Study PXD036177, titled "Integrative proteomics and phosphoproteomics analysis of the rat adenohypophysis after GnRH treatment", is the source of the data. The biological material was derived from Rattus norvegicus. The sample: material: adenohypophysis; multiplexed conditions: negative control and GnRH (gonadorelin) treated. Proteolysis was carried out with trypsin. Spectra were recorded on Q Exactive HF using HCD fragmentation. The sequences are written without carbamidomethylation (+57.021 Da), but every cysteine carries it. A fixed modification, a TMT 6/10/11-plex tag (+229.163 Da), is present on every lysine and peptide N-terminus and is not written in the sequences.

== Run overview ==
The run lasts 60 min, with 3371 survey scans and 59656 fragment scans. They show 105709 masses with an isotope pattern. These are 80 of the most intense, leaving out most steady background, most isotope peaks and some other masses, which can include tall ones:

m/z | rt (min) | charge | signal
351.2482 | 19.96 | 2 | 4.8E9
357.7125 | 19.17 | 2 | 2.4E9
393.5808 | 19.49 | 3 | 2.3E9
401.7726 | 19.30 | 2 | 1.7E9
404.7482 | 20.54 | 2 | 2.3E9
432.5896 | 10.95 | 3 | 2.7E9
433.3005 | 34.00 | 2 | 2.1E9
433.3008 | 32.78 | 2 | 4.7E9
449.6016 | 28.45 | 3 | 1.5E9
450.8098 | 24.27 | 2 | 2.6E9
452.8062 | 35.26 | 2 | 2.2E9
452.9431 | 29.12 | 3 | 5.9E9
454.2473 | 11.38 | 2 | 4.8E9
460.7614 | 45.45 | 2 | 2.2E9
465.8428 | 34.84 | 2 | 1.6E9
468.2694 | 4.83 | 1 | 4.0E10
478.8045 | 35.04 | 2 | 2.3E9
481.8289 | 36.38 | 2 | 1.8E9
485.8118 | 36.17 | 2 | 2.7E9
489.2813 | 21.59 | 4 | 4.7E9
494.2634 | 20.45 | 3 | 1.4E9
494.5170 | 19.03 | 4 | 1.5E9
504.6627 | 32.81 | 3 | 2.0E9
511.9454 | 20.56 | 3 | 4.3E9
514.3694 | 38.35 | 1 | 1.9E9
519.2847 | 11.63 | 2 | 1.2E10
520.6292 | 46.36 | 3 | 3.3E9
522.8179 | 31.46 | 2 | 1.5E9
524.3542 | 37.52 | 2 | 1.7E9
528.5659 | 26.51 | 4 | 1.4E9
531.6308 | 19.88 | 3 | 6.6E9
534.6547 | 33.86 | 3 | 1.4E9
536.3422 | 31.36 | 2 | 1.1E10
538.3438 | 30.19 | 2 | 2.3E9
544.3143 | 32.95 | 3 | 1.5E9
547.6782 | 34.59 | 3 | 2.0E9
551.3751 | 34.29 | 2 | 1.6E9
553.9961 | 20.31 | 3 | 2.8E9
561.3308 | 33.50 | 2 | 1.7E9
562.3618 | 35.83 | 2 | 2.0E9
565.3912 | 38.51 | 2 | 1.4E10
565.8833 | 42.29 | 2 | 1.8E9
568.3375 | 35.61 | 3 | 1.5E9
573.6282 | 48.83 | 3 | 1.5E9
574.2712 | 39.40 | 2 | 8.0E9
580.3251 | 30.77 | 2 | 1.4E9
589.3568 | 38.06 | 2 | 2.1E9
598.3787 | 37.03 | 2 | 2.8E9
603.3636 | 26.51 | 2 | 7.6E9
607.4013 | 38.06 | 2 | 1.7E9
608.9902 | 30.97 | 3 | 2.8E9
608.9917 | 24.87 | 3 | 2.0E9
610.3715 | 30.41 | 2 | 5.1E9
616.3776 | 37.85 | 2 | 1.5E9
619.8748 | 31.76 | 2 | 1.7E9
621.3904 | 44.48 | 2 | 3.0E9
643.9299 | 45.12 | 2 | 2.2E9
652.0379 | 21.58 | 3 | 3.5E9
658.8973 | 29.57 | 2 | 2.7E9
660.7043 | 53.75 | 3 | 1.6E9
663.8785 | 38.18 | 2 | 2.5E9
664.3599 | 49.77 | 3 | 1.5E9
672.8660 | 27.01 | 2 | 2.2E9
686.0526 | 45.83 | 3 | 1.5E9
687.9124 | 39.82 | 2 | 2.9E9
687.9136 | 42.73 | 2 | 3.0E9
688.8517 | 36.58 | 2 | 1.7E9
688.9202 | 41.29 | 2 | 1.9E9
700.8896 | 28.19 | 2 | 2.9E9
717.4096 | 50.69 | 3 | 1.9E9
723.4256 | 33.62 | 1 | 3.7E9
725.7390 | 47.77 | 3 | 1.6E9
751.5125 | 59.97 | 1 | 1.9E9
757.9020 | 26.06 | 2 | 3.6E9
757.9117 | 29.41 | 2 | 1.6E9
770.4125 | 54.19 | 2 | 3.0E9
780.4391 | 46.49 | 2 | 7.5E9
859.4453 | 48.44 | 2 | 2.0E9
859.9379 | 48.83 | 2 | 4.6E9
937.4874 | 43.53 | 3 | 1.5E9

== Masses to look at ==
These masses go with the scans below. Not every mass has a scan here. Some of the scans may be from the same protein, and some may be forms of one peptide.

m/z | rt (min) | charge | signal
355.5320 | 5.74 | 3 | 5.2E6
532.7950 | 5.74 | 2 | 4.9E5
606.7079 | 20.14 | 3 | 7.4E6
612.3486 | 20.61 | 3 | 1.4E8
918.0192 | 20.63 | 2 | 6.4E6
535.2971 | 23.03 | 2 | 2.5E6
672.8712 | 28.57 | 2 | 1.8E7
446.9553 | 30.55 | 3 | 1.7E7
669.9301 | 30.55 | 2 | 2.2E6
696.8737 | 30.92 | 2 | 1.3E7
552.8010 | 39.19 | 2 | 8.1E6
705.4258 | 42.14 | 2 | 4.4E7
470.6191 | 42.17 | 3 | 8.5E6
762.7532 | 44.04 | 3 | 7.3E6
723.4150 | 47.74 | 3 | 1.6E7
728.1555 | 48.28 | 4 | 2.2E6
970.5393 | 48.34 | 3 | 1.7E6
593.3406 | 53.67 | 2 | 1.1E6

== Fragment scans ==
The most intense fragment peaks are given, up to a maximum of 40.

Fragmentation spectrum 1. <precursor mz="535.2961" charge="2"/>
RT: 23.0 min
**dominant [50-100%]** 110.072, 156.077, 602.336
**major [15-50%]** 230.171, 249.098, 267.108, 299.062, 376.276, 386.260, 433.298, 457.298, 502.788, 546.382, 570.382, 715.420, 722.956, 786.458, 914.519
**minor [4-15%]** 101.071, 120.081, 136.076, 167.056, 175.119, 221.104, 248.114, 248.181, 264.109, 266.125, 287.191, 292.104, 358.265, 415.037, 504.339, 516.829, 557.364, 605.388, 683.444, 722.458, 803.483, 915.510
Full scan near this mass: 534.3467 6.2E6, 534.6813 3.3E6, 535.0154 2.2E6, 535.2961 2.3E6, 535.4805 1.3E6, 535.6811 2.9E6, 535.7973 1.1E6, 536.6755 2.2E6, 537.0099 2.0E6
Assignments: imm H at 110.07, y1 at 156.08, b4 at 602.34, tag ion at 230.17, b6 at 786.46, b5 at 715.42, y2-NH3 at 267.11, b7 at 914.52, imm Q at 101.07, b1 at 287.19, y2-H2O at 266.13
ID: GISDLAQH
Match confidence: 98%
Protein: T-complex protein 1 subunit gamma (Cct3, Q6P502)

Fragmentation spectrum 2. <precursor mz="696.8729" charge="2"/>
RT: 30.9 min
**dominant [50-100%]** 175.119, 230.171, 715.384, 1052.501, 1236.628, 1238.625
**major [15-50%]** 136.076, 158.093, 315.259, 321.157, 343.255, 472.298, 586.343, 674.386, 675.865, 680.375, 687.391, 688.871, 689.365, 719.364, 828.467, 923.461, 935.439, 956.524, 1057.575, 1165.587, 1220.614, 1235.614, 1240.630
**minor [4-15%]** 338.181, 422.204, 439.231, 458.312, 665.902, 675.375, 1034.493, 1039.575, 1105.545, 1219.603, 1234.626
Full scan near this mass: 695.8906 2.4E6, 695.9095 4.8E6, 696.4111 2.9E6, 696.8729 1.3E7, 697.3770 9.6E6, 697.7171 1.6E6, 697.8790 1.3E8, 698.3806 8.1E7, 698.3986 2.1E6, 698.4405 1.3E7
Assignments: y1 at 175.12, tag ion at 230.17, y6 at 674.39, y1-NH3 at 158.09, b4 at 719.36, b6 at 935.44, y4 at 458.31, b8 at 1105.55
ID: CTLDSEVALR
Match confidence: 99%
Protein: Oxidoreductase NAD-binding domain-containing protein 1 (Oxnad1, A6KFX2)

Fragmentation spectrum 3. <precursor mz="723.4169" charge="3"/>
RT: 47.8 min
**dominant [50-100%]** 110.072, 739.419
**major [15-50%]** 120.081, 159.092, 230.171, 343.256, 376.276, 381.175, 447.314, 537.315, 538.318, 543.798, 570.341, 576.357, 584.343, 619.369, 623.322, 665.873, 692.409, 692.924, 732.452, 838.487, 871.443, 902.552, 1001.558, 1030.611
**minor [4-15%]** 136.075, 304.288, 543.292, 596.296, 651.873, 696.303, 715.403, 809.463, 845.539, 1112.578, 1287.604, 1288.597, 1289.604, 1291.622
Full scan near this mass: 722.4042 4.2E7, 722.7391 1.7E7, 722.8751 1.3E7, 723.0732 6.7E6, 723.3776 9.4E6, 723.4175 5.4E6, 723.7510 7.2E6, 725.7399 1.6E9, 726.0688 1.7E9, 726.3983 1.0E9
Assignments: imm H at 110.07, y4 at 739.42, b7 at 1030.61, y5 at 838.49, b8++ at 584.34, y1 at 376.28, tag ion at 230.17, b4 at 732.45, y2 at 447.31, y3 at 576.36, y6 at 1001.56, b3 at 619.37, imm F at 120.08, b9++ at 665.87, b6 at 902.55, b5 at 845.54, b10++ at 715.40, imm Y at 136.08
ID: ELFLLGQHYVYEAK
Match confidence: 85%
Runners-up: anything else - 15%
Protein: KIF-binding protein (Kifbp, Q4G074)

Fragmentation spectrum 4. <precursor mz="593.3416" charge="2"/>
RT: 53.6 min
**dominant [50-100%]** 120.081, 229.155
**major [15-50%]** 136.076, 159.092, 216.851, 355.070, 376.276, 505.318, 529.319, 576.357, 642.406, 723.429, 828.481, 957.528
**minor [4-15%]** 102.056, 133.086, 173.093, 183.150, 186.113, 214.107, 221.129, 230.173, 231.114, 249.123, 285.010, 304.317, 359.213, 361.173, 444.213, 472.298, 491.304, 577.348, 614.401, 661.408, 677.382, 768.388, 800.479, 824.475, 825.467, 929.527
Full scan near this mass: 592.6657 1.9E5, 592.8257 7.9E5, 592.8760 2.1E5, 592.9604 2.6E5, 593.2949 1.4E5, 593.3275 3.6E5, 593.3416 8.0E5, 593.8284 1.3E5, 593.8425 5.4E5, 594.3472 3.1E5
Assignments: y2 at 229.16, b4 at 642.41, b6 at 957.53, b5 at 828.48, b3 at 529.32, imm W at 159.09, b1 at 359.21, imm E at 102.06, a6 at 929.53, b2 at 472.30
ID: ELGIWEPL
Match confidence: 99%
Protein: T-complex protein 1 subunit gamma (Cct3, Q6P502)

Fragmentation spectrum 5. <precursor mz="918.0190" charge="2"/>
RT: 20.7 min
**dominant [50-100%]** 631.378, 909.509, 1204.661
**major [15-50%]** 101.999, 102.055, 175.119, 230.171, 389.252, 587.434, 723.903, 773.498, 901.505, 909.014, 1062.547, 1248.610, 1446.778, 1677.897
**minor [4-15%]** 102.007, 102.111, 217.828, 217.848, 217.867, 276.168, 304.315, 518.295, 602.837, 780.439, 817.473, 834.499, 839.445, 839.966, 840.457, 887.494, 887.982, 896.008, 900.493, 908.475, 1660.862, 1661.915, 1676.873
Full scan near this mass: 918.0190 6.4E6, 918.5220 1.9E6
Assignments: y5 at 631.38, b7 at 1204.66, precursor-NH3++ at 909.51, imm E at 102.06, y1 at 175.12, tag ion at 230.17, y3 at 389.25, precursor-H2O++ at 909.01, y11 at 1248.61, b1 at 587.43, b3 at 773.50, y9 at 1062.55, b9 at 1446.78, b9++ at 723.90, b10++ at 780.44, b7++ at 602.84, y2 at 276.17, y4 at 518.30
ID: KGESQTDIEITR
Match confidence: 99%
Protein: T-complex protein 1 subunit gamma (Cct3, Q6P502)

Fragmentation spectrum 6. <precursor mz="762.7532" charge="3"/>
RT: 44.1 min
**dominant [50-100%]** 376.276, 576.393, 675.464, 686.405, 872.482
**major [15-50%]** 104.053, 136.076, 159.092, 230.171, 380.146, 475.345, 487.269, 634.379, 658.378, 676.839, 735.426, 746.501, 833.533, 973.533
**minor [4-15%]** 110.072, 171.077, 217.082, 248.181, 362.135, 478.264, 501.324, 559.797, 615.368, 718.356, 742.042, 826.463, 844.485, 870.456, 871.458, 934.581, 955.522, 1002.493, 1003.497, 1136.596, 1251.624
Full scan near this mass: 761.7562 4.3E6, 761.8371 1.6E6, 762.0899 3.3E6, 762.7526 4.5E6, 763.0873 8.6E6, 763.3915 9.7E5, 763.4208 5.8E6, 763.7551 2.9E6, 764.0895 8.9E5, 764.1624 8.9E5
Assignments: y3 at 576.39, y1 at 376.28, y4 at 675.46, b6 at 686.41, b7 at 872.48, y2 at 475.35, b8 at 973.53, imm Y at 136.08, y6 at 833.53, y5 at 746.50, imm W at 159.09, tag ion at 230.17, internal-TYN[Deamidated] at 380.15, b10 at 1251.62, a7 at 844.49, b8-H2O at 955.52, b5 at 615.37, b9 at 1136.60, y7 at 934.58, b3 at 501.32, internal-TYN[Deamidated]-H2O at 362.14, internal-N[Deamidated]T at 217.08
ID: TVAGGAWTYN[Deamidated]TTSAVTVK
Match confidence: 98%
Protein: Large ribosomal subunit protein eL43 (Rpl37a, P61515)

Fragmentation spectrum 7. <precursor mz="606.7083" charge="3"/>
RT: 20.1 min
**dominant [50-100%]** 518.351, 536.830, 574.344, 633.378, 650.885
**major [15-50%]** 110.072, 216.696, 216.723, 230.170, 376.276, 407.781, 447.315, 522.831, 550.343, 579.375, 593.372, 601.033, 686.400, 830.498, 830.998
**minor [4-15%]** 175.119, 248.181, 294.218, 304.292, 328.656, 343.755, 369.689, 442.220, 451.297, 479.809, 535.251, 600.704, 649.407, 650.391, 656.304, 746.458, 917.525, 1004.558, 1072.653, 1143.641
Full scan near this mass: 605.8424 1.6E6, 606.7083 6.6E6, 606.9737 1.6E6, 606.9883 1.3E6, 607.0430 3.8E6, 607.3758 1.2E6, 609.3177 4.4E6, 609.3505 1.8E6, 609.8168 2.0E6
Assignments: y3 at 518.35, b6++ at 536.83, y4 at 633.38, b8++ at 650.89, b7++ at 593.37, tag ion at 230.17, precursor-NH3+++ at 601.03, y1 at 376.28, y2 at 447.32, b3++ at 407.78, b9++ at 686.40, b6 at 1072.65, b5++ at 479.81, b4++ at 451.30, y7 at 917.53, y5 at 746.46, precursor-H2O+++ at 600.70, b2++ at 343.76, y8 at 1004.56, b1++ at 294.22
ID: KVQSGNIN[Deamidated]AAK
Match confidence: 99%
Protein: T-complex protein 1 subunit gamma (Cct3, Q6P502)

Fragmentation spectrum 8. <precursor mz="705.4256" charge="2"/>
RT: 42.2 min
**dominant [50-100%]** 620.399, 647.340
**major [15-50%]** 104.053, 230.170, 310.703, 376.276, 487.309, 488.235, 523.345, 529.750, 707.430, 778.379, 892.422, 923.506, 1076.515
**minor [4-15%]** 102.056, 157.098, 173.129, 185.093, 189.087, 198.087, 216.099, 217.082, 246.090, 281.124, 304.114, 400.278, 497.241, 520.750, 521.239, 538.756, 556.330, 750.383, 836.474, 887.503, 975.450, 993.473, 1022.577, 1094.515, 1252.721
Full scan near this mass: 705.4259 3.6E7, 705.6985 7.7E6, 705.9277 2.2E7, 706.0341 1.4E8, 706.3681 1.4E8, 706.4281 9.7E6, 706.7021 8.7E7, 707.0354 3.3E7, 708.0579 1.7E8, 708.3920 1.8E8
Assignments: y1 at 376.28, tag ion at 230.17, y2 at 523.35, b6 at 887.50, imm E at 102.06
ID: NTSELLFK
Match confidence: 90%
Protein: Oxidoreductase NAD-binding domain-containing protein 1 (Oxnad1, A6KFX2)
Further peaks fit a co-eluting peptide: GISCMNTTVSESPFK (3+, m/z 706.03): b2 at 400.28, b3 at 487.31, y3 at 620.40, b4 at 647.34, y4 at 707.43, b5 at 778.38, y5 at 836.47, b6 at 892.42, y6 at 923.51, b7 at 993.47, y7 at 1022.58, b8 at 1094.52

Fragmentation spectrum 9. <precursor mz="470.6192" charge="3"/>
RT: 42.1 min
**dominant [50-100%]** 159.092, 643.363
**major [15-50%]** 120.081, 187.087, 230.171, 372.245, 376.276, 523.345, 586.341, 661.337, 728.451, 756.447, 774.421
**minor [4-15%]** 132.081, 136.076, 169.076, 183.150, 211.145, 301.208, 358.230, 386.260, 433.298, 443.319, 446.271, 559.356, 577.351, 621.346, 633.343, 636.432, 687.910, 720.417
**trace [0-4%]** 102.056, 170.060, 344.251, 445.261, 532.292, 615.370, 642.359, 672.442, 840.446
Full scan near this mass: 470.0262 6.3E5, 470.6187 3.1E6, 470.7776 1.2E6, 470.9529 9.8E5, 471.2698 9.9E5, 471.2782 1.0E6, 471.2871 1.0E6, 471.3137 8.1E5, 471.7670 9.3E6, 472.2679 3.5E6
Assignments: y2 at 523.35, b4 at 661.34, y1 at 376.28, b5 at 774.42, tag ion at 230.17, imm F at 120.08, y3 at 636.43, a4 at 633.34, b2 at 445.26, imm E at 102.06, b3 at 532.29
ID: NTSELLFK
Match confidence: 99%
Protein: Oxidoreductase NAD-binding domain-containing protein 1 (Oxnad1, A6KFX2)

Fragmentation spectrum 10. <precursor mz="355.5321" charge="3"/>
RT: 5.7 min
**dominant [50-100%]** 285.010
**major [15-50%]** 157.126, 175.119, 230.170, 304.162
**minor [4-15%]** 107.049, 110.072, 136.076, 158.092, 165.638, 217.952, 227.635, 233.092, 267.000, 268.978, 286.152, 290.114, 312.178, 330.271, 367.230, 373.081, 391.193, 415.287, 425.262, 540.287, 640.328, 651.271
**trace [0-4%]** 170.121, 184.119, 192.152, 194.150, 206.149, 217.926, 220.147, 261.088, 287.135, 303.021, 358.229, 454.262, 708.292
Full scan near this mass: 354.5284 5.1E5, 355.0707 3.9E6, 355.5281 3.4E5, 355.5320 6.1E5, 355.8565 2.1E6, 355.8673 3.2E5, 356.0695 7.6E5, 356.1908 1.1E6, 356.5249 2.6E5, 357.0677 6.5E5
Assignments: tag ion at 230.17, y1 at 175.12, y2 at 312.18, imm H at 110.07, y4 at 540.29, b1 at 367.23, y3 at 425.26, y1-NH3 at 158.09, b2++ at 227.64, b4 at 640.33, b1++ at 184.12, b2 at 454.26
ID: HSADLHR
Match confidence: 99%
Protein: Oxidoreductase NAD-binding domain-containing protein 1 (Oxnad1, A6KFX2)

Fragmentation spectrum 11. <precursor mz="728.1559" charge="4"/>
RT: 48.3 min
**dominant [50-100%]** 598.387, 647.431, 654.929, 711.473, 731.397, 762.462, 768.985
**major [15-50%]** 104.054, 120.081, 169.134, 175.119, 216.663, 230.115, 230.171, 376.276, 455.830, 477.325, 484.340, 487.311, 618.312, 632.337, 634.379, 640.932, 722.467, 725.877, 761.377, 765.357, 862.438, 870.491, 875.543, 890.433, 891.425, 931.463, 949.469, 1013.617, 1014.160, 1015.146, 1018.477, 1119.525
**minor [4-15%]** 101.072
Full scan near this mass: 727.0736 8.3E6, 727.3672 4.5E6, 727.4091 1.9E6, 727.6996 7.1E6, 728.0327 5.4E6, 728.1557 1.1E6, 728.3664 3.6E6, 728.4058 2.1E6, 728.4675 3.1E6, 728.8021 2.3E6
Assignments: imm F at 120.08, y1 at 376.28, y7 at 870.49, tag ion at 230.17, b3 at 487.31, b4 at 634.38, y13++ at 725.88, imm Q at 101.07
ID: SAVFQQPVIFLGADVTHPPAGDGK
Match confidence: 60%
Runners-up: anything else - 40%
Protein: Protein argonaute-1 (Ago1, A0A8I5Y871), if the peptide is right

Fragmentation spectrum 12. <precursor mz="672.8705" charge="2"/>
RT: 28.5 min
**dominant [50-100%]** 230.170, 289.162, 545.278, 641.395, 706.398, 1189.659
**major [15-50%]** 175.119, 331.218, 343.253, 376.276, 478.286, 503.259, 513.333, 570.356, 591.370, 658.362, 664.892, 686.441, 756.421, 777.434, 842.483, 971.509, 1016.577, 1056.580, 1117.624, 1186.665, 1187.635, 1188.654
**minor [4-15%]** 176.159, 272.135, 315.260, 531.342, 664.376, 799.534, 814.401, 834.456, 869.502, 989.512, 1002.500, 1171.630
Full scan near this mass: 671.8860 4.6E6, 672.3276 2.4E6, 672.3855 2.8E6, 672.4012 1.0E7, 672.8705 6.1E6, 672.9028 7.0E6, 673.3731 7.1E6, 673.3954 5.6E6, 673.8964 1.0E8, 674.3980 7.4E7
Assignments: tag ion at 230.17, y2 at 289.16, b8 at 1056.58, y1 at 175.12, b6 at 842.48, b3-H2O at 513.33, y4 at 503.26, b1 at 343.25, b3 at 531.34, y9 at 1002.50, a1 at 315.26, y7 at 814.40, y2-NH3 at 272.14
ID: ISTPVDVN[Deamidated]NR
Match confidence: 99%
Protein: T-complex protein 1 subunit gamma (Cct3, Q6P502)

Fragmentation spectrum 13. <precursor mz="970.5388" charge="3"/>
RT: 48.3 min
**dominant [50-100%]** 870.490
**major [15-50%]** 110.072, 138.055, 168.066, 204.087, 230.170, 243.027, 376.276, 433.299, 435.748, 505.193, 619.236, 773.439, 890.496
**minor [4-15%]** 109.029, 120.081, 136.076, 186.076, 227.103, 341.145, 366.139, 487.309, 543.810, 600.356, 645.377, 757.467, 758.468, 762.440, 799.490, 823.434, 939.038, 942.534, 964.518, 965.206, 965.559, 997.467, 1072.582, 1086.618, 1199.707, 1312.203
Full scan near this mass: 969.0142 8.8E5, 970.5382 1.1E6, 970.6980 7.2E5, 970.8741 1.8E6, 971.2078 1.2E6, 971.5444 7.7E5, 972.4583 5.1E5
Assignments: y7 at 870.49, y7++ at 435.75, b6 at 890.50, imm H at 110.07, tag ion at 230.17, y1 at 376.28, y2 at 433.30, y6 at 773.44, b3 at 487.31, b8 at 1086.62, b5 at 762.44, b9 at 1199.71, imm F at 120.08, internal-PAGD at 341.15
ID: SAVFQQPVIFLGADVTHPPAGDGK
Match confidence: 90%
Protein: Protein argonaute-1 (Ago1, A0A8I5Y871)

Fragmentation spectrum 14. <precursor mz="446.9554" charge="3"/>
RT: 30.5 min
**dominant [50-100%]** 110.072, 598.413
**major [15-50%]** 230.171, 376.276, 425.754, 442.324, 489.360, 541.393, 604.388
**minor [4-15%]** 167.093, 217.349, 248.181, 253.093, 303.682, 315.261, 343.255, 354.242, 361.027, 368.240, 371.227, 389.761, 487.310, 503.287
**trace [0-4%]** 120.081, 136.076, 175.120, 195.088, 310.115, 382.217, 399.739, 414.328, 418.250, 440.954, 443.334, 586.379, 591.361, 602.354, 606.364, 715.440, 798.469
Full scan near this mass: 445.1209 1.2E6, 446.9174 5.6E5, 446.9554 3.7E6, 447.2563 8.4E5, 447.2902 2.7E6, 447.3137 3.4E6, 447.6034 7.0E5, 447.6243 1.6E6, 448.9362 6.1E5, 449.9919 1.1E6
Assignments: imm H at 110.07, b4 at 598.41, y3 at 604.39, y2 at 489.36, y1 at 376.28, b6++ at 425.75, tag ion at 230.17, b2 at 442.32, b3 at 541.39, b1 at 343.26, y4++ at 371.23, b5++ at 368.24, internal-GH-CO at 167.09, internal-HD at 253.09, a1 at 315.26, internal-GH at 195.09, a2 at 414.33, internal-GHD at 310.12, y5 at 798.47, precursor-H2O+++ at 440.95, y3-H2O at 586.38, y5++ at 399.74
ID: LVVGHDLK
Match confidence: 99%
Protein: Interferon stimulated exonuclease gene 20 (Isg20, A0A0G2KA38)

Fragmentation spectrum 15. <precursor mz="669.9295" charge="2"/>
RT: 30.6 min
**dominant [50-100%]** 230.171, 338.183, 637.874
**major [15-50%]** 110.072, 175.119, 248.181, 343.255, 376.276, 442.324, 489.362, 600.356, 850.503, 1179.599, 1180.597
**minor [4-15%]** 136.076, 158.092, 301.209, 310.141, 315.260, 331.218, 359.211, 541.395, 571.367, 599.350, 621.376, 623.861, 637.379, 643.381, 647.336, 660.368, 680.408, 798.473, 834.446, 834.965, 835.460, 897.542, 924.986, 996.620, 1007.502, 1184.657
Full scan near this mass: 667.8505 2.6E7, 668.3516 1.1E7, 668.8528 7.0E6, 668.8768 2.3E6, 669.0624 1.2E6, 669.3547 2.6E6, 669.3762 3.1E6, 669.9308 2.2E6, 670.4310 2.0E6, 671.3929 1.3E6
Same neutral mass as scan 14, in a different charge state and at about the same time. Recurring here: scan 14's b1, b2, b3, y1, y2 and y5.
Assignments: tag ion at 230.17, y1 at 376.28, b1 at 343.26, imm H at 110.07, y2 at 489.36, b2 at 442.32, b6 at 850.50, a1 at 315.26, y5 at 798.47, y6 at 897.54, b3 at 541.40, y7 at 996.62
ID: LVVGHDLK
Match confidence: 99%
Protein: Interferon stimulated exonuclease gene 20 (Isg20, A0A0G2KA38)

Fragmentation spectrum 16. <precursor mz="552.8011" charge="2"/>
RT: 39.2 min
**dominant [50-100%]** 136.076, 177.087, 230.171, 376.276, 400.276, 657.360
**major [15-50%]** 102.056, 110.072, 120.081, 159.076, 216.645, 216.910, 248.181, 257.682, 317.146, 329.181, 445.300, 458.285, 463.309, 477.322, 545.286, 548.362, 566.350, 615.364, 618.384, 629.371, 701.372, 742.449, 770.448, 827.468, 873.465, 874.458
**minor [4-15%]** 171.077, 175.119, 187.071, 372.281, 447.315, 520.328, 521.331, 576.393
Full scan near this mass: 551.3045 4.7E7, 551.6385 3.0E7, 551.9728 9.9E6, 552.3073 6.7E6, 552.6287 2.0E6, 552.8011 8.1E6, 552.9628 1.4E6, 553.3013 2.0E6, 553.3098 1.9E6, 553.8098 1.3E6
Assignments: b4 at 657.36, b2 at 400.28, tag ion at 230.17, y2 at 177.09, b6 at 827.47, b5 at 770.45, y2-H2O at 159.08, a5 at 742.45, y4-H2O at 317.15, a2 at 372.28
ID: GLPCLGTSA
Match confidence: 99%
Protein: Interferon stimulated exonuclease gene 20 (Isg20, A0A0G2KA38)

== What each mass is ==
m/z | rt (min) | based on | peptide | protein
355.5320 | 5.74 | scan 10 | HSADLHR | Oxnad1
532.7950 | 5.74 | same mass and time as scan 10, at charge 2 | HSADLHR | Oxnad1
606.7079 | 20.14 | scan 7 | KVQSGNIN[Deamidated]AAK | Cct3
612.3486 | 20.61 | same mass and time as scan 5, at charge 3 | KGESQTDIEITR | Cct3
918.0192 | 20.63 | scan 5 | KGESQTDIEITR | Cct3
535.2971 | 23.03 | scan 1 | GISDLAQH | Cct3
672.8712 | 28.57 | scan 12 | ISTPVDVN[Deamidated]NR | Cct3
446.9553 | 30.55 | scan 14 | LVVGHDLK | Isg20
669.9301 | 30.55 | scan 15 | LVVGHDLK | Isg20
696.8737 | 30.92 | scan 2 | CTLDSEVALR | Oxnad1
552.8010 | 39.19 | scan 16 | GLPCLGTSA | Isg20
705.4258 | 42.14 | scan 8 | NTSELLFK | Oxnad1
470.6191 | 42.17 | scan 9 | NTSELLFK | Oxnad1
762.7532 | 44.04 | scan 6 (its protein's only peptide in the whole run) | TVAGGAWTYN[Deamidated]TTSAVTVK | Rpl37a (rests on one peptide)
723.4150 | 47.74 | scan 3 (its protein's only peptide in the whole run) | ELFLLGQHYVYEAK | Kifbp (rests on one peptide)
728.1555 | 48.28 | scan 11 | SAVFQQPVIFLGADVTHPPAGDGK (uncertain) | Ago1, if the peptide is right
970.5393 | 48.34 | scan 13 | SAVFQQPVIFLGADVTHPPAGDGK | Ago1
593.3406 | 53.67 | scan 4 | ELGIWEPL | Cct3

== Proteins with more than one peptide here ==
- Scans 1, 4, 5, 7 and 12: 5 peptides of T-complex protein 1 subunit gamma (Cct3, Q6P502). These scans cover residues 21-31, 140-149, 249-260, 295-302 and 492-499 of its 545 residues.
- Scans 2, 8, 9 and 10: 3 peptides of Oxidoreductase NAD-binding domain-containing protein 1 (Oxnad1, A6KFX2). These scans cover residues 167-176, 212-218 and 240-247 of its 334 residues.
- Scans 14, 15 and 16: 2 peptides of Interferon stimulated exonuclease gene 20 (Isg20, A0A0G2KA38). These scans cover residues 95-102 and 183-191 of its 191 residues.